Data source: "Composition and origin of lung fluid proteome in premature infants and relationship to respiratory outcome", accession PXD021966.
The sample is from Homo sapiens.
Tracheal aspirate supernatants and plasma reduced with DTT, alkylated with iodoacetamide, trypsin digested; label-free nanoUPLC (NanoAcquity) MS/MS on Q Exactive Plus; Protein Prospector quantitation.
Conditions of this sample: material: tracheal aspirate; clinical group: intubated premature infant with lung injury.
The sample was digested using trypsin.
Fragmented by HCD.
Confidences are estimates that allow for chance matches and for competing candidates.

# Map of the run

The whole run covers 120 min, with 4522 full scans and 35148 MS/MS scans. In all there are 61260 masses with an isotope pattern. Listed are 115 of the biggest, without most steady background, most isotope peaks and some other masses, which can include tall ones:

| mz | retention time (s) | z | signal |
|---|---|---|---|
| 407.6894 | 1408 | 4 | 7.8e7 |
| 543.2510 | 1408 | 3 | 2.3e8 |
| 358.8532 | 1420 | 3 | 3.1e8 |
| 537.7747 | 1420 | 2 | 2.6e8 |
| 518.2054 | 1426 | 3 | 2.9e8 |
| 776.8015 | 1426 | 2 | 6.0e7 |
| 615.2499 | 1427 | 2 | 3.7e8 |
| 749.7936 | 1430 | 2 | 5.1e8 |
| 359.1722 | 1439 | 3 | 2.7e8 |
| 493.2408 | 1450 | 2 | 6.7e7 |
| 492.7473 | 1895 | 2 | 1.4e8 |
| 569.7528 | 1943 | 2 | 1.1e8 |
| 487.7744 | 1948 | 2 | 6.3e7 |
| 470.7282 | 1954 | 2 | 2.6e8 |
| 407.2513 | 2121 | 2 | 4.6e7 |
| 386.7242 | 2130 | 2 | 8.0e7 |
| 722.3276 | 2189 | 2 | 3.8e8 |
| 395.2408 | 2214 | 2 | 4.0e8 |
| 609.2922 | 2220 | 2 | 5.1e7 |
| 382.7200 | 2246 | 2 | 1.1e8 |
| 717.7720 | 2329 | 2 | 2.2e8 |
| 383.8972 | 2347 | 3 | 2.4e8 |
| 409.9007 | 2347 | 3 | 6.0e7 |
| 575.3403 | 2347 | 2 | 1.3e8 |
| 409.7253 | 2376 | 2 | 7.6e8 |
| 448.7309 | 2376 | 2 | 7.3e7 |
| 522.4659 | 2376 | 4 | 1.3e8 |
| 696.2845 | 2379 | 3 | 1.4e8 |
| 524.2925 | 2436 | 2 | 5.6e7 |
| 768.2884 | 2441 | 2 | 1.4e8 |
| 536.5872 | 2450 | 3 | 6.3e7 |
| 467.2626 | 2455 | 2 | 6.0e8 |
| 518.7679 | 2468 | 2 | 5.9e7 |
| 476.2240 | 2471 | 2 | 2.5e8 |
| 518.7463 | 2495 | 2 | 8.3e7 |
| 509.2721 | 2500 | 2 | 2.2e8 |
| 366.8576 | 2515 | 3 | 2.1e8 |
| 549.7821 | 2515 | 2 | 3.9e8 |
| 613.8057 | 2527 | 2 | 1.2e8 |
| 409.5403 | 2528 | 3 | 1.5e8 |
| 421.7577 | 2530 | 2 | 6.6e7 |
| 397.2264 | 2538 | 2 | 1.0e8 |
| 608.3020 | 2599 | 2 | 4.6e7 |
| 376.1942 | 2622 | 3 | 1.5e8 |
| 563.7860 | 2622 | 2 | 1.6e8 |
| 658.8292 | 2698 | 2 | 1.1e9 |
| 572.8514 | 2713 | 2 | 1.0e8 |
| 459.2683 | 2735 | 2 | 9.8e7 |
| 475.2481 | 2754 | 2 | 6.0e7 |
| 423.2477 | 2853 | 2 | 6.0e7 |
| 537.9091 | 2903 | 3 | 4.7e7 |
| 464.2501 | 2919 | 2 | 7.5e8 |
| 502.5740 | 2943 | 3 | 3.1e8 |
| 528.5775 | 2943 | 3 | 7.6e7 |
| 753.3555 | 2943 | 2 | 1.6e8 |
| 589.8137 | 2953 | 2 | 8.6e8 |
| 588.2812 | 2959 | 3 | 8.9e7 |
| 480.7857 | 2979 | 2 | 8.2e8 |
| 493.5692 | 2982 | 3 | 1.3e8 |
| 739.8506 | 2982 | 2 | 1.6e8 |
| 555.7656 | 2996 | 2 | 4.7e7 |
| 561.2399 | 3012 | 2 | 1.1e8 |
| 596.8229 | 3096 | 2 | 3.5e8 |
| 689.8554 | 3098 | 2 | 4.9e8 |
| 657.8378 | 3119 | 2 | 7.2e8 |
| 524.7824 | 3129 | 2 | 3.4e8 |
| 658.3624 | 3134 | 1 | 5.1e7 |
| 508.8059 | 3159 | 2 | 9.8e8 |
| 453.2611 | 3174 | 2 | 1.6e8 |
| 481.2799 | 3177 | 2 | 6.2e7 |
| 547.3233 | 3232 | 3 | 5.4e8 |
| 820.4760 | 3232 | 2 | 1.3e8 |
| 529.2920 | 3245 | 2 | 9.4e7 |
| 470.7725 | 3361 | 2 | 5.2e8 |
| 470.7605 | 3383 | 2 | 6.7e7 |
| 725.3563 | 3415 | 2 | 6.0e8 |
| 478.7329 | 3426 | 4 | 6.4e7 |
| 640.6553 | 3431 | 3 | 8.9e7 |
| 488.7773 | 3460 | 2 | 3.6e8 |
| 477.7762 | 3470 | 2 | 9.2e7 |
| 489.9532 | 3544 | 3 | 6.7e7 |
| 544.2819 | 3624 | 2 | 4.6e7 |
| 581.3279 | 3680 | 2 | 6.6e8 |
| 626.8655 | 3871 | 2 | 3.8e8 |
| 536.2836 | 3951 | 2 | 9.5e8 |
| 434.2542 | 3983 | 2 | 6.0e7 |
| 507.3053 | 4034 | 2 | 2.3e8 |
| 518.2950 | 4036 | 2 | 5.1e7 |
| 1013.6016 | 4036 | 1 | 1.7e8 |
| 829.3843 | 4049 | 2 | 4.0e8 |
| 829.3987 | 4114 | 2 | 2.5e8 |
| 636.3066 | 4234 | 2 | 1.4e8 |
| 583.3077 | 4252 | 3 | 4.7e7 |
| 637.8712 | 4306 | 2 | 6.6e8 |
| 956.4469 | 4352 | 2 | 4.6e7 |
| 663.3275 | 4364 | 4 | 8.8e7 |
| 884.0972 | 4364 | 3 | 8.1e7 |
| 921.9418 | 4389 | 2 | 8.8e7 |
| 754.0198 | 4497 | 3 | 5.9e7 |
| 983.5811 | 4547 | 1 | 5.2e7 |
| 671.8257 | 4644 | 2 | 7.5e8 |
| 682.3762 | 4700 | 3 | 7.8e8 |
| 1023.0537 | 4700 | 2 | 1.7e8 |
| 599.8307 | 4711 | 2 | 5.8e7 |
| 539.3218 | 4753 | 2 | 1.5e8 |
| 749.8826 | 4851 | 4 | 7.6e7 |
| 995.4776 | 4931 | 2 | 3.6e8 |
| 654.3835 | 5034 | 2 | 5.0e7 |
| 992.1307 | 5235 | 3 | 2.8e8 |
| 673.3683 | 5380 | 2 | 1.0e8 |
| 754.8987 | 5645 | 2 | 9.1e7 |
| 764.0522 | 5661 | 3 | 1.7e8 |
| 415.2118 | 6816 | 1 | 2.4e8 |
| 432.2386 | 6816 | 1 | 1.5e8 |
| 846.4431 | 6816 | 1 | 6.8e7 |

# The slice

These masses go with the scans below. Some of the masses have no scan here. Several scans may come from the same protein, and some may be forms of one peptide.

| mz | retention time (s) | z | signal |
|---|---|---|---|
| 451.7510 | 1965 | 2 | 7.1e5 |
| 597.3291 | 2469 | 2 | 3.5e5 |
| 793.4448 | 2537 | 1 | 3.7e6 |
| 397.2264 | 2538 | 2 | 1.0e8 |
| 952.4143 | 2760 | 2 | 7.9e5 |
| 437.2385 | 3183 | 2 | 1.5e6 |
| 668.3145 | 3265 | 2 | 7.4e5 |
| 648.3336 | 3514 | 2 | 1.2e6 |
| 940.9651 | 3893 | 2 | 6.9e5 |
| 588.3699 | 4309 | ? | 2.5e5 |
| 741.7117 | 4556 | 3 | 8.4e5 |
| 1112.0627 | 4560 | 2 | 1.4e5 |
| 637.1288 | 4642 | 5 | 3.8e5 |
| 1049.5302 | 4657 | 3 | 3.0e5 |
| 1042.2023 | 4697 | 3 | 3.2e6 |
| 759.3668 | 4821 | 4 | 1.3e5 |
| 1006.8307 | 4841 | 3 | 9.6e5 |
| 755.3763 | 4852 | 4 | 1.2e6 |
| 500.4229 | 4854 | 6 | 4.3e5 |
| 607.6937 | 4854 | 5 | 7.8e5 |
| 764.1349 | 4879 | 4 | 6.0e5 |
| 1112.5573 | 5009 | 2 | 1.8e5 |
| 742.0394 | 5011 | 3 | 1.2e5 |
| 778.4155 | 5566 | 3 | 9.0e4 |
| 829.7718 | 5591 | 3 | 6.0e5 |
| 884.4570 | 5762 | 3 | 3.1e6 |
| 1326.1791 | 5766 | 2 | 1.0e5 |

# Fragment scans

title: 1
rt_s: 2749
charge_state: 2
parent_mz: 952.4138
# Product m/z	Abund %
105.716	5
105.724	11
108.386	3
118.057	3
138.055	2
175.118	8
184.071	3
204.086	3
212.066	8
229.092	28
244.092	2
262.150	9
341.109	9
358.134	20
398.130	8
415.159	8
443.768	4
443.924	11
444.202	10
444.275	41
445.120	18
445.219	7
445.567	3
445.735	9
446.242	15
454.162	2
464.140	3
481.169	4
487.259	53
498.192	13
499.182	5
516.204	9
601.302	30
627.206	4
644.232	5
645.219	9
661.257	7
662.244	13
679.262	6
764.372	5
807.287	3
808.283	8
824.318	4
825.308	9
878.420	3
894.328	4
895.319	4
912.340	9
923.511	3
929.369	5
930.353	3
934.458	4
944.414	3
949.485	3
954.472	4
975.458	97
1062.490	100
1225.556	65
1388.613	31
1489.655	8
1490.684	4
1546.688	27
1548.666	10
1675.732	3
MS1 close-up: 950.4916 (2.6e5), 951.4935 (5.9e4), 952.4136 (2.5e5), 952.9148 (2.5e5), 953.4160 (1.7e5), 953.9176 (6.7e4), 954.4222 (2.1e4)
Explained peaks: 175.118 y_1 +R, 262.150 y_2 +S, 487.259 y_4 +PQ, 601.302 y_5 +N, 764.372 y_6 +Y, 878.420 y_7 +N, 975.458 y_8 +P, 1062.490 y_9 +S, 1225.556 y_10 +Y, 1388.613 y_11 +Y, 1489.655 y_12 +T, 1546.688 y_13 +G, 1675.732 y_14 +E, 229.092 b_2 +NN, 358.134 b_3 +E, 415.159 b_4 +G, 516.204 b_5 +T, 679.262 b_6 +Y, 929.369 b_8 +YS, 212.066 b_2-NH3, 341.109 b_3-NH3, 398.130 b_4-NH3, 498.192 b_5-H2O, 499.182 b_5-NH3, 661.257 b_6-H2O, 662.244 b_6-NH3, 824.318 b_7-H2O, 825.308 b_7-NH3, 912.340 b_8-NH3, 244.092 internal NE
Shortlist:
* NNEGTYYSPNYNPQSR	0.99
Source protein: Ceruloplasmin (CP, P00450)

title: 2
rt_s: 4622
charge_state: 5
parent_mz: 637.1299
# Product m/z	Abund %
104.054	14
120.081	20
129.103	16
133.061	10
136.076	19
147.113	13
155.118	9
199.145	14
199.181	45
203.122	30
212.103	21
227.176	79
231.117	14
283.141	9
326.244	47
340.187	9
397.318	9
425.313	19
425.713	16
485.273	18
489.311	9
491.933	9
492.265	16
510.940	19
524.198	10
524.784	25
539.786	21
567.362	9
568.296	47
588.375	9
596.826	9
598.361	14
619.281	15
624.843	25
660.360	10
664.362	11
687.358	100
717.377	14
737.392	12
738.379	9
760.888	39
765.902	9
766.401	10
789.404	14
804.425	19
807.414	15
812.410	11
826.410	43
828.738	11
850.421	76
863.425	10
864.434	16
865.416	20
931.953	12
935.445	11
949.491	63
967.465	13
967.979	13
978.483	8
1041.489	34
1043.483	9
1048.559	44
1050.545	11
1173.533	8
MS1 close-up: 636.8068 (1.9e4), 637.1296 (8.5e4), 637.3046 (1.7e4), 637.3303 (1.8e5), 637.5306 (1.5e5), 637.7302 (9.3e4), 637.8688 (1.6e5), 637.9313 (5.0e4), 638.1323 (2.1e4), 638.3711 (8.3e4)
Explained peaks: 147.113 y_1 +K, 492.265 y_4 +HAH, 864.434 y_7 +SD[Carbamidomethyl]L, 1048.559 y_9 +AL, 524.784 y_9^2, 568.296 y_10^2 +S, 624.843 y_11^2 +L, 660.360 y_12^2 +A, 717.377 y_13^2 +N, 765.902 y_14^2 +P, 510.940 y_14^3, 485.273 b_5, 598.361 b_6 +L, 760.888 b_15^2, 826.410 b_16^2 +M, 931.953 b_18^2 +PN, 967.465 b_19^2 +A, 129.103 y_1-H2O, 283.141 internal PNA, 104.054 immonium M, 766.401 y_14^2+i
Shortlist:
* KVADALTNAVAHVDDMPNALSALSD[Carbamidomethyl]LHAHK	0.20
* KVADALTNAVAHVDDMPNALSALSDLHAH[Carbamidomethyl]K	0.10
* KVADALTNAVAHVDDMPNALSALSDLH[Carbamidomethyl]AHK	0.05
* none of these	0.65
Source protein: Hemoglobin subunit alpha (HBA1, P69905) (or a close relative), if the peptide is right

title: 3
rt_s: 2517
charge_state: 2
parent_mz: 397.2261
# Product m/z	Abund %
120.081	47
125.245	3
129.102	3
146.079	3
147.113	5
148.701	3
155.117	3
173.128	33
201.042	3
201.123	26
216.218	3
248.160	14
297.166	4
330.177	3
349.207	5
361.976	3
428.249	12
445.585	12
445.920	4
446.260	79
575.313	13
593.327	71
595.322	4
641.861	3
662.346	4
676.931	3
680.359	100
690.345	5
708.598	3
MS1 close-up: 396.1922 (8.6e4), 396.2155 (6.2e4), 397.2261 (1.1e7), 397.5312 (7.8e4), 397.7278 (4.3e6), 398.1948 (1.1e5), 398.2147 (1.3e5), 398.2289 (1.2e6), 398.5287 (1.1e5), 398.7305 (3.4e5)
Explained peaks: 147.113 y_1 +K, 248.160 y_2 +T, 349.207 y_3 +T, 446.260 y_4 +P, 593.327 y_5 +F, 297.166 y_5^2, 680.359 y_6 +S, 201.123 b_2 +LS, 129.102 y_1-H2O, 428.249 y_4-H2O, 575.313 y_5-H2O, 662.346 y_6-H2O, 330.177 b_3-H2O, 173.128 a_2, 120.081 immonium F
Shortlist:
* LSFPTTK	0.99
Source protein: Hemoglobin subunit alpha (HBA1, P69905) (or a close relative)

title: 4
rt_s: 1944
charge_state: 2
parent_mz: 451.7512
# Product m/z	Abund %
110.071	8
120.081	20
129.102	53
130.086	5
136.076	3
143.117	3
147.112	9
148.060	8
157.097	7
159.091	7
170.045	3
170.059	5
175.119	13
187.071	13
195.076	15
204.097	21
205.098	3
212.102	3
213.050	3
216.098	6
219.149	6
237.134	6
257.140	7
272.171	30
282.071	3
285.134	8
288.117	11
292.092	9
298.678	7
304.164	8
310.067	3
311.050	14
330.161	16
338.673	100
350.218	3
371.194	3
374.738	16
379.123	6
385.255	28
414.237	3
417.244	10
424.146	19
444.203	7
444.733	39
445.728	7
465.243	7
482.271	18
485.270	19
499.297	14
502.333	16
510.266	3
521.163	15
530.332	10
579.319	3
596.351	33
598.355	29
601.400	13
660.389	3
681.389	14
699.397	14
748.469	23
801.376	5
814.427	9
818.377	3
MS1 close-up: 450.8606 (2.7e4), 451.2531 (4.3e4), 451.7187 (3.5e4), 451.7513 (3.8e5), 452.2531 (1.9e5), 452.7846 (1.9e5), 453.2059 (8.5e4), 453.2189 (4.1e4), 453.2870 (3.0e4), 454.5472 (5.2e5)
Explained peaks: 204.097 y_2 +NA, 414.237 b_4, 485.270 b_5 +A, 598.355 b_6 +L, 699.397 b_7 +T, 187.071 y_2-NH3, 288.117 y_3-NH3, 681.389 b_7-H2O
Shortlist:
* KVADALTNA	0.75
* none of these	0.25
Source protein: Hemoglobin subunit alpha (HBA1, P69905) (or a close relative), if the peptide is right

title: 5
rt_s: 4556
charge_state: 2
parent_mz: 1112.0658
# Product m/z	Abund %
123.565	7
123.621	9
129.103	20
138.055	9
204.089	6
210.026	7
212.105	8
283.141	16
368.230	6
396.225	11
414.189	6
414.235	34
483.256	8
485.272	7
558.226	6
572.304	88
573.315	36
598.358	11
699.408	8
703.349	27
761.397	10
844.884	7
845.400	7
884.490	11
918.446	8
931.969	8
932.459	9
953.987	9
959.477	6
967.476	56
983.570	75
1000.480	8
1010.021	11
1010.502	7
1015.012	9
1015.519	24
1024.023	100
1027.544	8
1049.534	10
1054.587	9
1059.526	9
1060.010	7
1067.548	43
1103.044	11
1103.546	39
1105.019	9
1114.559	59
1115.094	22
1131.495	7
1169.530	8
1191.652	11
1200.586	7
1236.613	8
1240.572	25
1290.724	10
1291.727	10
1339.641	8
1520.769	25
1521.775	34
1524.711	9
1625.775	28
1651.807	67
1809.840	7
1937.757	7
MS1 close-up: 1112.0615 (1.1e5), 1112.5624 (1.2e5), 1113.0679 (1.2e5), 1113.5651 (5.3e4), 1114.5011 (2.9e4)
Explained peaks: 572.304 y_6, 703.349 y_7 +M, 1169.530 y_11, 1240.572 y_12 +A, 1339.641 y_13 +V, 1524.711 y_15 +NA, 1625.775 y_16 +T, 414.235 b_4, 485.272 b_5 +A, 598.358 b_6 +L, 699.408 b_7 +T, 884.490 b_9 +NA, 983.570 b_10 +V, 1054.587 b_11 +A, 1191.652 b_12 +H, 1290.724 b_13 +V, 1520.769 b_15 +DD, 1651.807 b_16 +M, 931.969 b_18^2 +PN, 967.476 b_19^2 +A, 1024.023 b_20^2 +L, 1067.548 b_21^2 +S, 396.225 b_4-H2O, 1015.012 b_20-H2O^2, 1015.519 b_20-NH3^2, 1103.044 precursor-H2O^2, 1103.546 precursor-NH3^2, 212.105 internal PN, 283.141 internal PNA, 483.256 internal PNALS, 1291.727 b_13+i, 1521.775 b_15+i
Shortlist:
* KVADALTNAVAHVDDMPNALSA	0.99
Source protein: Hemoglobin subunit alpha (HBA1, P69905) (or a close relative)

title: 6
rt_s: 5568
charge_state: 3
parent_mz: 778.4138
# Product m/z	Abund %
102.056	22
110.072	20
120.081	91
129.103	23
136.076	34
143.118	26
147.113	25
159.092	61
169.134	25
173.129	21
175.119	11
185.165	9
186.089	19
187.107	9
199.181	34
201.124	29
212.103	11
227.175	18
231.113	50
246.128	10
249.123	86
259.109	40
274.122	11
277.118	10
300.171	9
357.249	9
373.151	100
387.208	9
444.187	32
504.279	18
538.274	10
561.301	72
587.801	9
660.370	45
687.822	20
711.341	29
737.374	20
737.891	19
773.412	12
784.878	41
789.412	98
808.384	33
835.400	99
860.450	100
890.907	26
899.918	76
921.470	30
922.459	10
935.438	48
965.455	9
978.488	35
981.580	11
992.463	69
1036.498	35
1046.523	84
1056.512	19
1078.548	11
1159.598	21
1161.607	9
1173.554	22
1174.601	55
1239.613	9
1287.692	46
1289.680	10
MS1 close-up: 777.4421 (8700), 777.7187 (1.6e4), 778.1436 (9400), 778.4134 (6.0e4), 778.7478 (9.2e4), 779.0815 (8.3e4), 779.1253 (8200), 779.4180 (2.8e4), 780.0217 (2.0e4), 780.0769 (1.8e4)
Explained peaks: 175.119 y_1 +R, 504.279 y_4 +DTI, 561.301 y_5 +G, 660.370 y_6 +V, 789.412 y_7 +E, 860.450 y_8 +A, 1046.523 y_9 +W, 1159.598 y_10 +I, 808.384 b_7, 921.470 b_8 +L, 978.488 b_9 +G, 538.274 b_10^2 +P, 1174.601 b_11 +V, 587.801 b_11^2, 1287.692 b_12 +I, 102.056 a_1, 110.072 immonium H, 159.092 immonium W
Shortlist:
* EEEHLGILGPVIWAEVGDTIR	0.99
Source protein: Ceruloplasmin (CP, P00450)

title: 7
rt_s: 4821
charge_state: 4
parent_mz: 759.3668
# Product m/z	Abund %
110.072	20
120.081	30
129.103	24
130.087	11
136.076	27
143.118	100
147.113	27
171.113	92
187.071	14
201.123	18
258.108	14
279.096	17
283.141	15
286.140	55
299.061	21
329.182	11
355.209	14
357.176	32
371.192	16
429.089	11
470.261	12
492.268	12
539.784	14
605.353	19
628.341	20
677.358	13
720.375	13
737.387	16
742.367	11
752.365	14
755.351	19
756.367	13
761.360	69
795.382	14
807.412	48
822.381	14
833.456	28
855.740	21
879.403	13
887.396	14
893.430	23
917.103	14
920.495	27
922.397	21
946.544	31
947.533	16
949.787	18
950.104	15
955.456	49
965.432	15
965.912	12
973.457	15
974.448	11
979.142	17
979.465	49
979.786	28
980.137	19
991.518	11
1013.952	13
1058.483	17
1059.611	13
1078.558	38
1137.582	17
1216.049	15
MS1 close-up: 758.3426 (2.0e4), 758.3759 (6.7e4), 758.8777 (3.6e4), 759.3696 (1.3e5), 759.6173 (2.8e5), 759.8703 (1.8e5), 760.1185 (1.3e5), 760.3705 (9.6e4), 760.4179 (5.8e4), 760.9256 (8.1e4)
Explained peaks: 147.113 y_1 +K, 355.209 y_3 +AH, 492.268 y_4 +H, 605.353 y_5 +L, 720.375 y_6 +D, 807.412 y_7 +S, 920.495 y_8 +L, 991.518 y_9 +A, 1078.558 y_10 +S, 539.784 y_10^2, 737.387 y_14^2, 879.403 y_16^2 +D[Cation:Ca]M, 855.740 y_24^3, 893.430 y_25^3 +L, 917.103 y_26^3 +A, 955.456 y_27^3 +D, 979.142 y_28^3 +A, 171.113 b_2 +VA, 286.140 b_3 +D, 357.176 b_4 +A, 470.261 b_5 +L, 922.397 b_18^2, 129.103 y_1-H2O, 130.087 y_1-NH3, 1013.952 b_20-NH3^2, 143.118 a_2, 329.182 a_4, 187.071 internal AD, 201.123 internal LS, 258.108 internal ADA, 283.141 internal PNA, 371.192 internal ADAL, 110.072 immonium H
Shortlist:
* VADALTNAVAHVDDMPNALSALSDLHAHK with a calcium ion in place of two protons (+37.947 Da) (unlocalised)	0.90
Source protein: Hemoglobin subunit alpha (HBA1, P69905) (or a close relative)

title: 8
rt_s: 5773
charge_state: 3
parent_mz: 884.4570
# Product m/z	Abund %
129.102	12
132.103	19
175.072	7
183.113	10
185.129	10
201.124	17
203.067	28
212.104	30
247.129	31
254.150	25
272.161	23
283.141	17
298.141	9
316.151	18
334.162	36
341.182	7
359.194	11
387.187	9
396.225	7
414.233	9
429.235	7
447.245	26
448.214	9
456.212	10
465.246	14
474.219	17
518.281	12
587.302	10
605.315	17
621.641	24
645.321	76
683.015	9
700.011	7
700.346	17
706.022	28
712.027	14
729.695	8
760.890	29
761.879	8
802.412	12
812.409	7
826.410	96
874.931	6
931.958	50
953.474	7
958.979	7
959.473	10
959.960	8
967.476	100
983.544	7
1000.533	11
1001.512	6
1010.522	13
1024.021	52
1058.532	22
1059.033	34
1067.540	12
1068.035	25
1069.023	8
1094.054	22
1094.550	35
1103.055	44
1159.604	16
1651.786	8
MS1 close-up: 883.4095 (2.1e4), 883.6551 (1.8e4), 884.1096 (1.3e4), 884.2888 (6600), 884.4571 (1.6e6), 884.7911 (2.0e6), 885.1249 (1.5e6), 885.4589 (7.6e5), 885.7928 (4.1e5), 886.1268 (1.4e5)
Compared with scan 5, this peptide measures about 428.23 Da heavier. The peaks in common include scan 5's b_4, b_18^2, b_19^2, b_20^2 and b_21^2. Moved by the same mass: that scan's y_6 to 1000.533 (y_10 here).
Explained peaks: 132.103 y_1 +L, 247.129 y_2 +D, 334.162 y_3 +S, 447.245 y_4 +L, 518.281 y_5 +A, 605.315 y_6 +S, 1000.533 y_10, 414.233 b_4, 983.544 b_10, 760.890 b_15^2, 826.410 b_16^2 +M, 874.931 b_17^2 +P, 931.958 b_18^2 +N, 967.476 b_19^2 +A, 1024.021 b_20^2 +L, 1067.540 b_21^2 +S, 1103.055 b_22^2 +A, 1159.604 b_23^2 +L, 316.151 y_3-H2O, 429.235 y_4-H2O, 587.302 y_6-H2O, 396.225 b_4-H2O, 1058.532 b_21-H2O^2, 1059.033 b_21-NH3^2, 1094.054 b_22-H2O^2, 1094.550 b_22-NH3^2, 175.072 internal SD-CO, 183.113 internal LS-H2O, 185.129 internal AL, 201.124 internal LS, 203.067 internal SD, 212.104 internal PN, 254.150 internal ALS-H2O, 272.161 internal ALS, 283.141 internal PNA, 359.194 internal SALS, 387.187 internal ALSD, 1068.035 b_21^2+i
Shortlist:
* KVADALTNAVAHVDDMPNALSALSDL	0.99
Source protein: Hemoglobin subunit alpha (HBA1, P69905) (or a close relative)

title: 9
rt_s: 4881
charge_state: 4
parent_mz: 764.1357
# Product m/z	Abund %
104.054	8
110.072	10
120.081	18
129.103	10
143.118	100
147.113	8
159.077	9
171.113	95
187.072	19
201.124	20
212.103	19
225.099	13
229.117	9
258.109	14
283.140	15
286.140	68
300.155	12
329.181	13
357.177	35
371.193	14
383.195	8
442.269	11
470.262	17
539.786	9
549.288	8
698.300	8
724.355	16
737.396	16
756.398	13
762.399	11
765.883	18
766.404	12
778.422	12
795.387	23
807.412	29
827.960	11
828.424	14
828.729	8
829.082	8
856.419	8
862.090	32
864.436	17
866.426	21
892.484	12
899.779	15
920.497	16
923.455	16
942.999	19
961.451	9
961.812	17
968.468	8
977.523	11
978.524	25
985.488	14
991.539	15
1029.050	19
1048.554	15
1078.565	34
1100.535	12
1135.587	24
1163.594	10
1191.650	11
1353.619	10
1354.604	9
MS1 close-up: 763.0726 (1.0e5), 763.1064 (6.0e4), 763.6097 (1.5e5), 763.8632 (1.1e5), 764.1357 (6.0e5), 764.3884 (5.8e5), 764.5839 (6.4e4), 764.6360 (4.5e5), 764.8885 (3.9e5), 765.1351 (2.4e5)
Explained peaks: 147.113 y_1 +K, 807.412 y_7, 920.497 y_8 +L, 991.539 y_9 +A, 1078.565 y_10 +S, 539.786 y_10^2, 1191.650 y_11 +L, 737.396 y_14^2 +PNA, 862.090 y_24^3, 899.779 y_25^3 +L, 961.812 y_27^3 +DA, 985.488 y_28^3 +A, 171.113 b_2 +VA, 286.140 b_3 +D, 357.177 b_4 +A, 470.262 b_5 +L, 129.103 y_1-H2O, 143.118 a_2, 329.181 a_4, 442.269 a_5, 159.077 internal SA, 187.072 internal AD, 201.124 internal LS, 212.103 internal PN, 229.117 internal DL, 258.109 internal ADA, 283.140 internal PNA, 300.155 internal DAL, 371.193 internal ADAL, 104.054 immonium M, 110.072 immonium H
Shortlist:
* VADALTNAVAH[Carbamidomethyl]VDDMPNALSALSDLHAHK	0.40
* VADALTNAVAHVDDM[Carbamidomethyl]PNALSALSDLHAHK	0.10
* VADALTNAVAHVD[Carbamidomethyl]DMPNALSALSDLHAHK	0.10
* VADALTNAVAHVDD[Carbamidomethyl]MPNALSALSDLHAHK	0.10
* none of these	0.30
Source protein: Hemoglobin subunit alpha (HBA1, P69905) (or a close relative), if the peptide is right

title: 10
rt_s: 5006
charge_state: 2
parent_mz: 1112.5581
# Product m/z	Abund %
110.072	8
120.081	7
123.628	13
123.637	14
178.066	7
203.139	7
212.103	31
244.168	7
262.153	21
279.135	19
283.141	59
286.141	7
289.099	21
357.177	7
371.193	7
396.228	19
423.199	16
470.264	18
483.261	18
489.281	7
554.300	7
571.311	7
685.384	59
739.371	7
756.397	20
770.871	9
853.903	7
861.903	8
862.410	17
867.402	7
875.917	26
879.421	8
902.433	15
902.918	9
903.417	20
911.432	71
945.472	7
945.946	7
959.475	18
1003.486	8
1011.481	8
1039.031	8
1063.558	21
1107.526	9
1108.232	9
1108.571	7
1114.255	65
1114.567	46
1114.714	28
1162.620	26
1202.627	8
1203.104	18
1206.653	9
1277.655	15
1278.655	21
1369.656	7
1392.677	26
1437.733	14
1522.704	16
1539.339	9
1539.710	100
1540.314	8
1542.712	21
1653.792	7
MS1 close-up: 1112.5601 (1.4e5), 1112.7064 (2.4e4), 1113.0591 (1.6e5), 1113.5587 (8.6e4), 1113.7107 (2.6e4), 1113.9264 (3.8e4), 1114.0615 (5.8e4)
Against scan 7, the neutral mass is about 810.34 Da lighter. Shared peaks include that scan's b_3, b_4 and b_5.
Explained peaks: 203.139 y_2 +AL, 685.384 y_7, 1369.656 y_13, 1653.792 y_16 +NAV, 286.141 b_3 +VAD, 357.177 b_4 +A, 470.264 b_5 +L, 571.311 b_6 +T, 756.397 b_8 +NA, 1063.558 b_11 +VAH, 1162.620 b_12 +V, 1277.655 b_13 +D, 1392.677 b_14 +D, 1539.710 b_15 +M[Oxidation], 875.917 b_17^2 +PN, 911.432 b_18^2 +A, 1011.481 b_20^2 +LS, 739.371 b_8-NH3, 1522.704 b_15-NH3, 867.402 b_17-NH3^2, 902.433 b_18-H2O^2, 902.918 b_18-NH3^2, 212.103 internal PN, 283.141 internal PNA, 371.193 internal ADAL, 396.228 internal PNAL, 423.199 internal AHVD, 483.261 internal PNALS, 110.072 immonium H, 1278.655 b_13+i
Shortlist:
* VADALTNAVAHVDDM[Oxidation]PNALSAL	0.99
Source protein: Hemoglobin subunit alpha (HBA1, P69905) (or a close relative)

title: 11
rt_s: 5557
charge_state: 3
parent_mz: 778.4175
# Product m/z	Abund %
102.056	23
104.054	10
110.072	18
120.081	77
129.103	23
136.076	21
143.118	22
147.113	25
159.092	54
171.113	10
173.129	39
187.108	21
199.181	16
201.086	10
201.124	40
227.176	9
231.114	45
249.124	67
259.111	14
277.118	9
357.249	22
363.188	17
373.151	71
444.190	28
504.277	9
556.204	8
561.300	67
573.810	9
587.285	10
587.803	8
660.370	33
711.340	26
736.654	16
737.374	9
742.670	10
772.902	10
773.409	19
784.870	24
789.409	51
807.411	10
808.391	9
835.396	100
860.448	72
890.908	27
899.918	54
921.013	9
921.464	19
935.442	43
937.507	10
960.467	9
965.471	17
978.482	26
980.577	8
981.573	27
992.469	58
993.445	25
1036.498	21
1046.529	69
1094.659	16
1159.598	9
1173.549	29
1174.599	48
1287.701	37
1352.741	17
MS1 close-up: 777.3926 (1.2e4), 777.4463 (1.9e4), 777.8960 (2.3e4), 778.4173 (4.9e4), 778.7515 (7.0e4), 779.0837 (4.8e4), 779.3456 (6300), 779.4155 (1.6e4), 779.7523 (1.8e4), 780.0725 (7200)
The same precursor as scan 6 and at about the same time. Recurring here: that scan's b_12, y_4, y_5, y_6, y_7, y_8, y_9 and y_10.
Explained peaks: 504.277 y_4, 561.300 y_5 +G, 660.370 y_6 +V, 789.409 y_7 +E, 860.448 y_8 +A, 1046.529 y_9 +W, 1159.598 y_10 +I, 808.391 b_7, 921.464 b_8 +L, 978.482 b_9 +G, 1174.599 b_11 +PV, 587.803 b_11^2, 1287.701 b_12 +I, 772.902 b_14^2 +WA, 960.467 b_9-H2O, 102.056 a_1, 110.072 immonium H, 159.092 immonium W
Shortlist:
* EEEHLGILGPVIWAEVGDTIR	0.99
Source protein: Ceruloplasmin (CP, P00450)

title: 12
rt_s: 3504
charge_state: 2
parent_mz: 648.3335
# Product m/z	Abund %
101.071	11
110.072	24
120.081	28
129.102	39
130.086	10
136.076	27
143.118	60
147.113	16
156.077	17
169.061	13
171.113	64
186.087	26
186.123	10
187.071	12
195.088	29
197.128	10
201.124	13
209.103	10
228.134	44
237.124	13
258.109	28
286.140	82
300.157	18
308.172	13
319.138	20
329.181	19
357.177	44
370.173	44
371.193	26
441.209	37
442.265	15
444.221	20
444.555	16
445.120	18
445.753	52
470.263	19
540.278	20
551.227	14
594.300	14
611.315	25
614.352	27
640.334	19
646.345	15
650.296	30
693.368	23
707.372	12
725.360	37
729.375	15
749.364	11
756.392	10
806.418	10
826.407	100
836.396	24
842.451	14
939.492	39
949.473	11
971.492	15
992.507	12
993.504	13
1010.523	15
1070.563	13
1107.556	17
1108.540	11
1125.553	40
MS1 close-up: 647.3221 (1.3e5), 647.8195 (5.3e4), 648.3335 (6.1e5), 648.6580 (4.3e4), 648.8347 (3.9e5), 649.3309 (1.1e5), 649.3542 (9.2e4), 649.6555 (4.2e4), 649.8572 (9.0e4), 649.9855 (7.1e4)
Against scan 10, this peptide measures about 928.45 Da lighter. The peaks in common include scan 10's b_3, b_4, b_5 and b_8. Moved by the same mass: that scan's y_13 to 441.209 (y_4 here).
Explained peaks: 370.173 y_3 +HVD, 441.209 y_4 +A, 540.278 y_5 +V, 611.315 y_6 +A, 725.360 y_7 +N, 826.407 y_8 +T, 939.492 y_9 +L, 1010.523 y_10 +A, 1125.553 y_11 +D, 171.113 b_2 +VA, 286.140 b_3 +D, 357.177 b_4 +A, 470.263 b_5 +L, 756.392 b_8 +TNA, 992.507 y_10-H2O, 993.504 y_10-NH3, 143.118 a_2, 329.181 a_4, 442.265 a_5, 186.087 internal NA, 187.071 internal AD, 209.103 internal AH, 258.109 internal ADA, 300.157 internal DAL, 308.172 internal VAH, 371.193 internal ADAL, 110.072 immonium H
Shortlist:
* VADALTNAVAHVD	0.99
Source protein: Hemoglobin subunit alpha (HBA1, P69905) (or a close relative)

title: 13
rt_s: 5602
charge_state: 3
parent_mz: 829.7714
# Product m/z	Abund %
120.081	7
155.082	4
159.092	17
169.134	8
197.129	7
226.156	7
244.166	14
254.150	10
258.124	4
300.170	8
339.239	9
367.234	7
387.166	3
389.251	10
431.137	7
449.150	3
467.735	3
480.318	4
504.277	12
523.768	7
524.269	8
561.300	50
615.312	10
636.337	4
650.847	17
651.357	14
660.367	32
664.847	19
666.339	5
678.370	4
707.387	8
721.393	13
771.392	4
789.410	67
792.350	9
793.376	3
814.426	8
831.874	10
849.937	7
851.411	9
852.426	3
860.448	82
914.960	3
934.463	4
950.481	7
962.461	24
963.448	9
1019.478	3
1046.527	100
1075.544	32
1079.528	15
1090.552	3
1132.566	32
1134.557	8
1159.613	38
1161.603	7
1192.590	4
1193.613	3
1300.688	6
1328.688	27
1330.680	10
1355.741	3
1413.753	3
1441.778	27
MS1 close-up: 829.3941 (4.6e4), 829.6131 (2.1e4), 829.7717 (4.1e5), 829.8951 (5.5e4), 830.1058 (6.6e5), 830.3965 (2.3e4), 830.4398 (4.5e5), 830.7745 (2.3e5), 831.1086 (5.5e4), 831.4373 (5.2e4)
Compared with scan 11, the neutral mass is about 154.06 Da heavier. Recurring here: that scan's y_4, y_5, y_6, y_7, y_8, y_9 and y_10. Shifted by that mass, divided by the ion's charge: that scan's b_7 to 962.461 (b_9 here), b_8 to 1075.544 (b_10 here), b_9 to 1132.566 (b_11 here), b_11 to 1328.688 (b_13 here), b_11^2 to 664.847 (b_13^2 here).
Explained peaks: 389.251 y_3 +TIR, 504.277 y_4 +D, 561.300 y_5 +G, 660.367 y_6 +V, 789.410 y_7 +E, 860.448 y_8 +A, 1046.527 y_9 +W, 523.768 y_9^2, 1159.613 y_10 +I, 1355.741 y_12 +PV, 678.370 y_12^2, 155.082 b_2 +GP, 792.350 b_7, 962.461 b_9 +GI, 1075.544 b_10 +L, 1132.566 b_11 +G, 615.312 b_12^2 +P, 1328.688 b_13 +V, 664.847 b_13^2, 1441.778 b_14 +I, 721.393 b_14^2, 814.426 b_15^2 +W, 934.463 a_9, 1300.688 a_13, 169.134 internal PV-CO, 197.129 internal PV, 254.150 internal GPV, 258.124 internal WA, 300.170 internal IW, 367.234 internal LGPV, 387.166 internal WAE, 159.092 immonium W, 524.269 y_9^2+i
Shortlist:
* GPEEEHLGILGPVIWAEVGDTIR	0.99
Source protein: Ceruloplasmin (CP, P00450)

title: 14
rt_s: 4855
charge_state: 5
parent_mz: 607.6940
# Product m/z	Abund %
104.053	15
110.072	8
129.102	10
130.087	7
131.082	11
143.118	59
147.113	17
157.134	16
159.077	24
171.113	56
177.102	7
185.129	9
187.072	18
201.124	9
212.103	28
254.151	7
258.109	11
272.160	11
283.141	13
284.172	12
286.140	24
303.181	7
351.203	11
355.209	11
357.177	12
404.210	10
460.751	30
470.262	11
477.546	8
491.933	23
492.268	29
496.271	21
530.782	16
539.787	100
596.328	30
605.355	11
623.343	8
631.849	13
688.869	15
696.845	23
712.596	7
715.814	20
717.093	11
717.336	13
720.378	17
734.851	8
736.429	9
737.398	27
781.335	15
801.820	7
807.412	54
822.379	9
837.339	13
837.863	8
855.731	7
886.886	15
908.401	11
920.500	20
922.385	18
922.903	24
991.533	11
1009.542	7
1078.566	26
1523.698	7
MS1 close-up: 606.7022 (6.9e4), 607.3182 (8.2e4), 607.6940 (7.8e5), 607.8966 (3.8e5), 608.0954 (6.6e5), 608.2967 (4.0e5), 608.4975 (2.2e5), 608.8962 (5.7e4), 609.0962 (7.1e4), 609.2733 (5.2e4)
Same neutral mass as scan 7, in a different charge state. A modification may sit on another residue here, which would move the fragments between the two sites. The peaks in common include that scan's y_6, y_7, y_8, y_9, y_10, y_10^2, y_14^2 and y_24^3.
Explained peaks: 147.113 y_1 +K, 284.172 y_2 +H, 355.209 y_3 +A, 492.268 y_4 +H, 605.355 y_5 +L, 303.181 y_5^2, 720.378 y_6 +D, 807.412 y_7 +S, 404.210 y_7^2, 920.500 y_8 +L, 460.751 y_8^2, 991.533 y_9 +A, 496.271 y_9^2, 1078.566 y_10 +S, 539.787 y_10^2, 596.328 y_11^2 +L, 631.849 y_12^2 +A, 688.869 y_13^2 +N, 737.398 y_14^2 +P, 491.933 y_14^3, 855.731 y_24^3, 171.113 b_2 +VA, 286.140 b_3 +D, 357.177 b_4 +A, 470.262 b_5 +L, 715.814 b_14^2, 781.335 b_15^2 +M, 886.886 b_17^2 +PN, 129.102 y_1-H2O, 130.087 y_1-NH3, 530.782 y_10-H2O^2, 143.118 a_2, 131.082 internal SA-CO, 157.134 internal AL-CO, 159.077 internal SA, 185.129 internal AL, 187.072 internal AD, 201.124 internal LS, 212.103 internal PN, 254.151 internal ALS-H2O, 258.109 internal ADA, 272.160 internal ALS, 283.141 internal PNA, 104.053 immonium M, 110.072 immonium H
Shortlist:
* VADALTNAVAHVDDMPNALSALSDLHAHK plus a calcium ion in place of two protons (+37.947 Da), site not determined	0.90
Source protein: Hemoglobin subunit alpha (HBA1, P69905) (or a close relative)

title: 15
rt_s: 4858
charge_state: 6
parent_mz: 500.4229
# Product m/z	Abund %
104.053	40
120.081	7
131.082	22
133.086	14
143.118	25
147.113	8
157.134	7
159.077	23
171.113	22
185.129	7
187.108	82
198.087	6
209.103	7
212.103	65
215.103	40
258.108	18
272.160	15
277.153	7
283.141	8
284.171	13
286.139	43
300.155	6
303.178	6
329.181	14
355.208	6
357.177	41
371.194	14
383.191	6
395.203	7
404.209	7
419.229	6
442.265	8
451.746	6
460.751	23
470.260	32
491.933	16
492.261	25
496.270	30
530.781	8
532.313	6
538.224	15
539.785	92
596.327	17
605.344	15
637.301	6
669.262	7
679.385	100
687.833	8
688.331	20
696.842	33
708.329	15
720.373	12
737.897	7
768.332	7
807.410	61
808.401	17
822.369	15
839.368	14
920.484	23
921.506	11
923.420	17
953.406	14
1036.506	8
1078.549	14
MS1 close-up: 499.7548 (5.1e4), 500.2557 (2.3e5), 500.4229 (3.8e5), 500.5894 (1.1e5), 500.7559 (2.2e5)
Explained peaks: 147.113 y_1 +K, 284.171 y_2 +H, 355.208 y_3 +A, 492.261 y_4 +H, 605.344 y_5 +L, 303.178 y_5^2, 720.373 y_6 +D, 807.410 y_7 +S, 404.209 y_7^2, 920.484 y_8 +L, 460.751 y_8^2, 496.270 y_9^2 +A, 539.785 y_10^2 +S, 596.327 y_11^2 +L, 491.933 y_14^3 +PNA, 171.113 b_2 +VA, 286.139 b_3 +D, 357.177 b_4 +A, 470.260 b_5 +L, 696.842 b_14^2, 395.203 y_7-H2O^2, 451.746 y_8-H2O^2, 530.781 y_10-H2O^2, 687.833 b_14-H2O^2, 688.331 b_14-NH3^2, 143.118 a_2, 329.181 a_4, 442.265 a_5, 131.082 internal SA-CO, 157.134 internal AL-CO, 159.077 internal SA, 185.129 internal AL, 187.108 internal VD-CO, 209.103 internal AH, 212.103 internal PN, 215.103 internal VD, 258.108 internal ADA, 272.160 internal ALS, 283.141 internal PNA, 300.155 internal DAL, 371.194 internal ADAL, 104.053 immonium M
Shortlist:
* VADALTNAVAHVDDMPNALSALSDLHAHK as its M+1 isotope	0.55
* VADALTNAVAHVDDMPN[Deamidated]ALSALSDLHAHK	0.30
* none of these	0.15
Source protein: Hemoglobin subunit alpha (HBA1, P69905) (or a close relative)

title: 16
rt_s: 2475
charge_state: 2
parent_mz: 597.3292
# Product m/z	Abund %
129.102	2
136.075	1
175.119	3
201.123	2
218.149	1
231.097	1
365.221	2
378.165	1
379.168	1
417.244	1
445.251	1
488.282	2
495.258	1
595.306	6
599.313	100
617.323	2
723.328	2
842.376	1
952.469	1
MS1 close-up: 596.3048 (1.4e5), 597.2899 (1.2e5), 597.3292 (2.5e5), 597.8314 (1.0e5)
Explained peaks: 175.119 y_1 +R, 952.469 y_8, 136.075 immonium Y
Shortlist:
* KLEAEIATYR	0.60
* none of these	0.40
Source protein: Keratin, type I cytoskeletal 18 (KRT18, P05783) (or a close relative), if the peptide is right

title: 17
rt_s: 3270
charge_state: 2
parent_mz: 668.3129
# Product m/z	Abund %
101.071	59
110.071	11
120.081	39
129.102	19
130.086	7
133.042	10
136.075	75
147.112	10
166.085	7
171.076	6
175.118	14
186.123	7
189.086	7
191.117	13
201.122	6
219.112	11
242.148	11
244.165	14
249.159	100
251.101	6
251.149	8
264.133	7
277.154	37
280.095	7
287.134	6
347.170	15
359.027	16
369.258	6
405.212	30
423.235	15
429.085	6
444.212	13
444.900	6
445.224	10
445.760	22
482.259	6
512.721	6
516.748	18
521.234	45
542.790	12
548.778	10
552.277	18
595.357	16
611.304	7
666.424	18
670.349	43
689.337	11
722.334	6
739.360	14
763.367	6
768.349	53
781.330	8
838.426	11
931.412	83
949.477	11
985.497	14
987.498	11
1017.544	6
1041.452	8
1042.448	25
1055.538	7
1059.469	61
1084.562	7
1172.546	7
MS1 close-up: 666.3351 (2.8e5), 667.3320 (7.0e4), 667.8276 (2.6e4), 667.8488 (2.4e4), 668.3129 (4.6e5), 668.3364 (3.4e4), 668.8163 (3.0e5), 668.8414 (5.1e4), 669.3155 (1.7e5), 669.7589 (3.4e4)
Explained peaks: 175.118 y_1 +R, 423.235 y_3 +TF, 552.277 y_4 +E, 768.349 y_6 +TD, 931.412 y_7 +Y, 1059.469 y_8 +Q, 1172.546 y_9 +L, 277.154 b_2 +YL, 405.212 b_3 +Q, 1041.452 y_8-H2O, 1042.448 y_8-NH3, 521.234 y_8-H2O^2, 249.159 a_2, 242.148 internal LQ, 101.071 immonium Q, 120.081 immonium F, 136.075 immonium Y
Shortlist:
* YLQYTDETFR	0.99
Source protein: Ceruloplasmin (CP, P00450)

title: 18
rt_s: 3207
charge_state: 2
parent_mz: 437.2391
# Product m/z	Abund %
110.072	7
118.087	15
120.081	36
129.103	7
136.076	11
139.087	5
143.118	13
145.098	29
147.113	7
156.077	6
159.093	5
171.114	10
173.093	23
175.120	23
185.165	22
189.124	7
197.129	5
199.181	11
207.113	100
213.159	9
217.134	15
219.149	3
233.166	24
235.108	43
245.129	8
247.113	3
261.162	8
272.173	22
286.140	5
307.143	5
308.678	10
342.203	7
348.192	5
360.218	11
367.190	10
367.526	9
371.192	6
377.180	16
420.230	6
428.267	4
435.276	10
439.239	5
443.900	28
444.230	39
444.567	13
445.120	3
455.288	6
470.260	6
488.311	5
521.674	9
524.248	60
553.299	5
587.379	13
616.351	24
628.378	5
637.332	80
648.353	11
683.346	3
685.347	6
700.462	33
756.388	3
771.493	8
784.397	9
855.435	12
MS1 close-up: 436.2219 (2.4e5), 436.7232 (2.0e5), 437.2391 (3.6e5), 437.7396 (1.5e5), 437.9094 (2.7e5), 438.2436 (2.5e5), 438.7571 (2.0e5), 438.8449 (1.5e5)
Compared with scan 12, the neutral mass is about 422.19 Da lighter. The peaks in common include that scan's b_2, b_3, b_5 and b_8. Shifted by that mass: that scan's y_5 to 118.087 (y_1 here), y_6 to 189.124 (y_2 here).
Explained peaks: 118.087 y_1 +V, 189.124 y_2 +A, 171.114 b_2 +VA, 286.140 b_3 +D, 470.260 b_5 +AL, 685.347 b_7 +TN, 756.388 b_8 +A, 553.299 b_6-H2O, 143.118 a_2
Shortlist:
* VADALTNAV	0.65
* none of these	0.35
Source protein: Hemoglobin subunit alpha (HBA1, P69905) (or a close relative), if the peptide is right

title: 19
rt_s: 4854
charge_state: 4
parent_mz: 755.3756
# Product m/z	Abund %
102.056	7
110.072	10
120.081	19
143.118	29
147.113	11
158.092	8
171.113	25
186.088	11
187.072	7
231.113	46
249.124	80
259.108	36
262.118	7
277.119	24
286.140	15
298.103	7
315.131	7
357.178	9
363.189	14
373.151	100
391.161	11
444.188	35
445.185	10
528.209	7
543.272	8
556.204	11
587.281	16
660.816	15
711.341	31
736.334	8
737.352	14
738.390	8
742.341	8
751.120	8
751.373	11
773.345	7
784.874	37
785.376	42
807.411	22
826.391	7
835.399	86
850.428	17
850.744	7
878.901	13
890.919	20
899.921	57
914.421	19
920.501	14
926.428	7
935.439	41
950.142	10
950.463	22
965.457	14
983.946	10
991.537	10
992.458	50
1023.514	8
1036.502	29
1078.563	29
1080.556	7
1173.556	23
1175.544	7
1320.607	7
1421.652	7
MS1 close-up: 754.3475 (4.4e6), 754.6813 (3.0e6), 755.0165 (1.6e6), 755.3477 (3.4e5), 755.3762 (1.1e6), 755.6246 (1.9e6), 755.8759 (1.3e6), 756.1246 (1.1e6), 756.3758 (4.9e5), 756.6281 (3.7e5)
Explained peaks: no assignments
Shortlist: not identified

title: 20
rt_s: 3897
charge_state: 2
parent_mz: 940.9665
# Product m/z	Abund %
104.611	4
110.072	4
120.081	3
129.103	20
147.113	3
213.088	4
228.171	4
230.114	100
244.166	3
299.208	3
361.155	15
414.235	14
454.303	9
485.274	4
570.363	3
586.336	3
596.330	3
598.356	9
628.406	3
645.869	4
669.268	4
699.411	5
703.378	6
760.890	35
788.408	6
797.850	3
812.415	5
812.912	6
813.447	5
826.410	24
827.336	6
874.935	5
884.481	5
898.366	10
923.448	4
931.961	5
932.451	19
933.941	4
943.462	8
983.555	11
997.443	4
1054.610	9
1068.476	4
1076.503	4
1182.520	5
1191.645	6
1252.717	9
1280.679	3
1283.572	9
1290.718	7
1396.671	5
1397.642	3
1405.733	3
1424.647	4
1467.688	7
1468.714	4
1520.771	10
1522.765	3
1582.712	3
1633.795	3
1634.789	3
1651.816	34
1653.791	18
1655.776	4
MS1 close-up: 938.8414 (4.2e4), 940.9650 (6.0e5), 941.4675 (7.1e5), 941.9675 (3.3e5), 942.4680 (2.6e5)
Against scan 5, this peptide measures about 342.20 Da lighter. Shared peaks include that scan's b_6, b_7, b_9, b_10, b_12, b_13, b_15 and b_16. Moved by the same mass: that scan's y_7 to 361.155 (y_3 here), y_11 to 827.336 (y_7 here), y_12 to 898.366 (y_8 here), y_13 to 997.443 (y_9 here), y_15 to 1182.520 (y_11 here).
Explained peaks: 230.114 y_2 +PN, 361.155 y_3 +M, 827.336 y_7, 898.366 y_8 +A, 997.443 y_9 +V, 1068.476 y_10 +A, 1182.520 y_11 +N, 1283.572 y_12 +T, 1396.671 y_13 +L, 1467.688 y_14 +A, 1582.712 y_15 +D, 228.171 b_2 +KV, 299.208 b_3 +A, 414.235 b_4 +D, 485.274 b_5 +A, 598.356 b_6 +L, 699.411 b_7 +T, 813.447 b_8 +N, 884.481 b_9 +A, 983.555 b_10 +V, 1191.645 b_12 +AH, 596.330 b_12^2, 1290.718 b_13 +V, 645.869 b_13^2, 1405.733 b_14 +D, 703.378 b_14^2, 1520.771 b_15 +D, 760.890 b_15^2, 1651.816 b_16 +M, 826.410 b_16^2, 874.935 b_17^2 +P, 213.088 y_2-NH3, 1633.795 b_16-H2O, 1634.789 b_16-NH3, 570.363 a_6, 931.961 precursor-H2O^2, 932.451 precursor-NH3^2, 110.072 immonium H
Shortlist:
* KVADALTNAVAHVDDMPN	0.99
Source protein: Hemoglobin subunit alpha (HBA1, P69905) (or a close relative)

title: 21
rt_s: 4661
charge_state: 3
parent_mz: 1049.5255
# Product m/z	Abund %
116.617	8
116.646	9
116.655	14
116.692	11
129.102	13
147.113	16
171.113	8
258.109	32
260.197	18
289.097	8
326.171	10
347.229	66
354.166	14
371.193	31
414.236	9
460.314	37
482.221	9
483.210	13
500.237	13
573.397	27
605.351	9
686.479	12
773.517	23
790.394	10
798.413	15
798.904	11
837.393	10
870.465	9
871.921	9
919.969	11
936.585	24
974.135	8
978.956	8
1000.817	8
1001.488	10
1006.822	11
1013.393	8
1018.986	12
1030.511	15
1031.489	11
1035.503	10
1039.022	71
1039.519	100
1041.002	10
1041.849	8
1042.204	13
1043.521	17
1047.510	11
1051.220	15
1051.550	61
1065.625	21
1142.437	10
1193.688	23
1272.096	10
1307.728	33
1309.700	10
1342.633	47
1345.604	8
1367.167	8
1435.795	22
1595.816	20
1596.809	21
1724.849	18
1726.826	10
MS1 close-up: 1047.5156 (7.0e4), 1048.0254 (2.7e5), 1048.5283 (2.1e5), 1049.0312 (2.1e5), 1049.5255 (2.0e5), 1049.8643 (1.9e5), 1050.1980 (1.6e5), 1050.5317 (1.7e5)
Explained peaks: 147.113 y_1 +K, 605.351 y_5, 1367.167 y_26^2, 1006.822 y_29^3 +VAD, 414.236 b_4, 837.393 b_16^2, 129.102 y_1-H2O, 790.394 y_7-NH3, 1043.521 precursor-H2O^3
Shortlist:
* KVADALTNAVAHVDDMPNALSALSDLHAHK with a sodium ion in place of a proton (+21.982 Da) (unlocalised)	0.25
* none of these	0.75
Source protein: Hemoglobin subunit alpha (HBA1, P69905) (or a close relative), if the peptide is right

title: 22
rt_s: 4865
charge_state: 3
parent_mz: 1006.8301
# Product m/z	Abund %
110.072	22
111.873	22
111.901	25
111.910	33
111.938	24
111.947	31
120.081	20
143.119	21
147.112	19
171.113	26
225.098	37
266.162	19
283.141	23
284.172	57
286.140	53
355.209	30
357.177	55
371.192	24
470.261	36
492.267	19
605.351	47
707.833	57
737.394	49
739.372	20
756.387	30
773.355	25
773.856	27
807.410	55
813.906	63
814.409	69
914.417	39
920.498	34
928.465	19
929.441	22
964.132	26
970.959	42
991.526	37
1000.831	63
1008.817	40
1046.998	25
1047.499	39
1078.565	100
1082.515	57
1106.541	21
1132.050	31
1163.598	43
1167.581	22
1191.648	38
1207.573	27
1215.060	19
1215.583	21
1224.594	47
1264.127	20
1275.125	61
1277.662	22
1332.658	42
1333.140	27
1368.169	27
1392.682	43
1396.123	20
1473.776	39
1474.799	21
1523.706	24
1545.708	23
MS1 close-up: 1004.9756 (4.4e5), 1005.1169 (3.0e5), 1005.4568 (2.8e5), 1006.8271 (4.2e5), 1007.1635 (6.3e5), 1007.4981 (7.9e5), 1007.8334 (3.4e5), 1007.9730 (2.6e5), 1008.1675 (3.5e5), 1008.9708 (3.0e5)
Against scan 14, the neutral mass is about 15.97 Da lighter. The peaks in common include that scan's y_3, y_4, y_5, y_7, y_8, y_9, y_10 and y_14^2. Shifted by that mass, divided by the ion's charge: that scan's b_14^2 to 707.833, b_15^2 to 773.355.
Explained peaks: 147.112 y_1 +K, 284.172 y_2 +H, 355.209 y_3 +A, 492.267 y_4 +H, 605.351 y_5 +L, 807.410 y_7 +SD, 920.498 y_8 +L, 991.526 y_9 +A, 1078.565 y_10 +S, 1191.648 y_11 +L, 1473.776 y_14 +PNA, 737.394 y_14^2, 1046.998 y_19^2, 1082.515 y_20^2 +A, 1132.050 y_21^2 +V, 1167.581 y_22^2 +A, 1224.594 y_23^2 +N, 1275.125 y_24^2 +T, 171.113 b_2 +VA, 286.140 b_3 +D, 357.177 b_4 +A, 470.261 b_5 +L, 756.387 b_8 +TNA, 1277.662 b_13, 707.833 b_14^2 +D[Cation:Na], 1545.708 b_15 +M, 773.355 b_15^2, 914.417 b_18^2 +PNA, 970.959 b_19^2 +L, 1106.541 b_22^2 +SAL, 1207.573 b_24^2 +SD, 1264.127 b_25^2 +L, 1332.658 b_26^2 +H, 1368.169 b_27^2 +A, 266.162 y_2-H2O, 1215.583 y_23-H2O^2, 739.372 b_8-NH3, 143.119 a_2, 1000.831 precursor-H2O^3, 283.141 internal PNA, 371.192 internal ADAL, 110.072 immonium H, 773.856 b_15^2+i, 1047.499 y_19^2+i
Shortlist:
* VADALTNAVAHVDDMPNALSALSDLHAHK with a sodium ion in place of a proton (+21.982 Da) (unlocalised)	0.90
Source protein: Hemoglobin subunit alpha (HBA1, P69905) (or a close relative)

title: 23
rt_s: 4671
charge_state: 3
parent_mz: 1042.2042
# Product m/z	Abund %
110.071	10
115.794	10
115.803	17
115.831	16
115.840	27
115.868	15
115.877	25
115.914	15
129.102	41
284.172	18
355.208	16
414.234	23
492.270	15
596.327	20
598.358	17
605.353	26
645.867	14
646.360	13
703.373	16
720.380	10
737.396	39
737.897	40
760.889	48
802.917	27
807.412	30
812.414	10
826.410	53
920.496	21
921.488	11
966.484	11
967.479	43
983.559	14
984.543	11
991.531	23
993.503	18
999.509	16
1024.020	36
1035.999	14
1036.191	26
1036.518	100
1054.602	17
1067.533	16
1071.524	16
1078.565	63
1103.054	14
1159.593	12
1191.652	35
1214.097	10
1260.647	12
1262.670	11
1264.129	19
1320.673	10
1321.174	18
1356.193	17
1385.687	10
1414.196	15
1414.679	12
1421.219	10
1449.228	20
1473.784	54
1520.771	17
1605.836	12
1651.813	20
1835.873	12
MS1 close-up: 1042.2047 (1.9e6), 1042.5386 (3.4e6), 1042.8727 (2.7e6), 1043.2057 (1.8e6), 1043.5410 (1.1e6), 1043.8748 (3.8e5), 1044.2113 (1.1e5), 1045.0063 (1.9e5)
Against scan 8, the neutral mass is about 473.24 Da heavier. Shared peaks include that scan's b_10, b_15^2, b_16^2, b_19^2, b_20^2, b_21^2, b_22^2 and b_23^2. Moved by the same mass: that scan's y_1 to 605.353 (y_5 here), y_2 to 720.380 (y_6 here), y_3 to 807.412 (y_7 here), y_4 to 920.496 (y_8 here), y_5 to 991.531 (y_9 here).
Explained peaks: 284.172 y_2 +HK, 355.208 y_3 +A, 492.270 y_4 +H, 605.353 y_5 +L, 720.380 y_6 +D, 807.412 y_7 +S, 920.496 y_8 +L, 991.531 y_9 +A, 1078.565 y_10 +S, 1262.670 y_12 +AL, 1473.784 y_14 +PN, 737.396 y_14^2, 802.917 y_15^2 +M, 1035.999 y_19^2, 1071.524 y_20^2 +A, 1264.129 y_24^2, 1320.673 y_25^2 +L, 1356.193 y_26^2 +A, 1449.228 y_28^2 +AD, 966.484 y_28^3, 999.509 y_29^3 +V, 414.234 b_4, 598.358 b_6 +AL, 983.559 b_10, 1054.602 b_11 +A, 1191.652 b_12 +H, 596.327 b_12^2, 645.867 b_13^2 +V, 703.373 b_14^2 +D, 1520.771 b_15 +D, 760.889 b_15^2, 1651.813 b_16 +M, 826.410 b_16^2, 967.479 b_19^2 +PNA, 1024.020 b_20^2 +L, 1067.533 b_21^2 +S, 1103.054 b_22^2 +A, 1159.593 b_23^2 +L, 1385.687 b_27^2, 1421.219 b_28^2 +A, 129.102 y_1-H2O, 1036.191 precursor-H2O^3, 1036.518 precursor-NH3^3, 110.071 immonium H, 737.897 y_14^2+i, 1321.174 y_25^2+i
Shortlist:
* KVADALTNAVAHVDDMPNALSALSDLHAHK	0.99
Source protein: Hemoglobin subunit alpha (HBA1, P69905) (or a close relative)

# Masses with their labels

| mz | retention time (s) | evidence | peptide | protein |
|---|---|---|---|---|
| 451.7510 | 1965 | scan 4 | KVADALTNA (uncertain) | HBA1 (or a close relative), if the peptide is right |
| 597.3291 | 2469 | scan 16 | KLEAEIATYR (uncertain) | KRT18 (or a close relative), if the peptide is right |
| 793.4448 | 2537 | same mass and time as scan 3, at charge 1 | LSFPTTK | HBA1 (or a close relative) |
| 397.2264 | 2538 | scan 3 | LSFPTTK | HBA1 (or a close relative) |
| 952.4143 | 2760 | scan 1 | NNEGTYYSPNYNPQSR | CP |
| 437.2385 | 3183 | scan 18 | VADALTNAV (uncertain) | HBA1 (or a close relative), if the peptide is right |
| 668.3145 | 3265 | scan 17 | YLQYTDETFR | CP |
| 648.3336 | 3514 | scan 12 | VADALTNAVAHVD | HBA1 (or a close relative) |
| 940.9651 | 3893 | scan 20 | KVADALTNAVAHVDDMPN | HBA1 (or a close relative) |
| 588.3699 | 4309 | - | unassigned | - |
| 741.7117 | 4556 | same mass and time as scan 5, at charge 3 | KVADALTNAVAHVDDMPNALSA | HBA1 (or a close relative) |
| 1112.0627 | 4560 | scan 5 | KVADALTNAVAHVDDMPNALSA | HBA1 (or a close relative) |
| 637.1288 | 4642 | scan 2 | KVADALTNAVAHVDDMPNALSALSD[Carbamidomethyl]LHAHK (only a guess) | HBA1 (or a close relative), if the peptide is right |
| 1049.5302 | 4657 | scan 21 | KVADALTNAVAHVDDMPNALSALSDLHAHK, carrying a sodium ion in place of a proton (+21.982 Da) at an undetermined site (only a guess) | HBA1 (or a close relative), if the peptide is right |
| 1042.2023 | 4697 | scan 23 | KVADALTNAVAHVDDMPNALSALSDLHAHK | HBA1 (or a close relative) |
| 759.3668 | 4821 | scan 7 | VADALTNAVAHVDDMPNALSALSDLHAHK and a calcium ion in place of two protons (+37.947 Da), position not fixed by the fragments | HBA1 (or a close relative) |
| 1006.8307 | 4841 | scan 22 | VADALTNAVAHVDDMPNALSALSDLHAHK, carrying a sodium ion in place of a proton (+21.982 Da) at an undetermined site | HBA1 (or a close relative) |
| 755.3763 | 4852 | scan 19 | unassigned | - |
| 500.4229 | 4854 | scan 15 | VADALTNAVAHVDDMPNALSALSDLHAHK as its M+1 isotope (uncertain) | HBA1 (or a close relative) |
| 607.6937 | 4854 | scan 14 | VADALTNAVAHVDDMPNALSALSDLHAHK plus a calcium ion in place of two protons (+37.947 Da), site not determined | HBA1 (or a close relative) |
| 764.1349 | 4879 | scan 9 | VADALTNAVAH[Carbamidomethyl]VDDMPNALSALSDLHAHK (only a guess) | HBA1 (or a close relative), if the peptide is right |
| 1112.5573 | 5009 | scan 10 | VADALTNAVAHVDDM[Oxidation]PNALSAL | HBA1 (or a close relative) |
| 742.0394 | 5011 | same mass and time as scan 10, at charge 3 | VADALTNAVAHVDDM[Oxidation]PNALSAL | HBA1 (or a close relative) |
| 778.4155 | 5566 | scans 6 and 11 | EEEHLGILGPVIWAEVGDTIR | CP |
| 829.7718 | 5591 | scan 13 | GPEEEHLGILGPVIWAEVGDTIR | CP |
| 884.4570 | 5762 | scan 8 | KVADALTNAVAHVDDMPNALSALSDL | HBA1 (or a close relative) |
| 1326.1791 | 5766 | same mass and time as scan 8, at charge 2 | KVADALTNAVAHVDDMPNALSALSDL | HBA1 (or a close relative) |

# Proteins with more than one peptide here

- Scans 1, 6, 11, 13 and 17: 4 peptides of Ceruloplasmin (CP, P00450). These scans cover residues 72-81, 440-462 and 485-500 of its 1065 residues.
- Scans 3, 5, 7, 8, 10, 12, 14, 15, 20, 22 and 23: 8 peptides of Hemoglobin subunit alpha (HBA1, P69905). These scans cover residues 35-41 and 62-91 of its 142 residues. Scans 2, 4, 9, 18 and 21 may belong here too.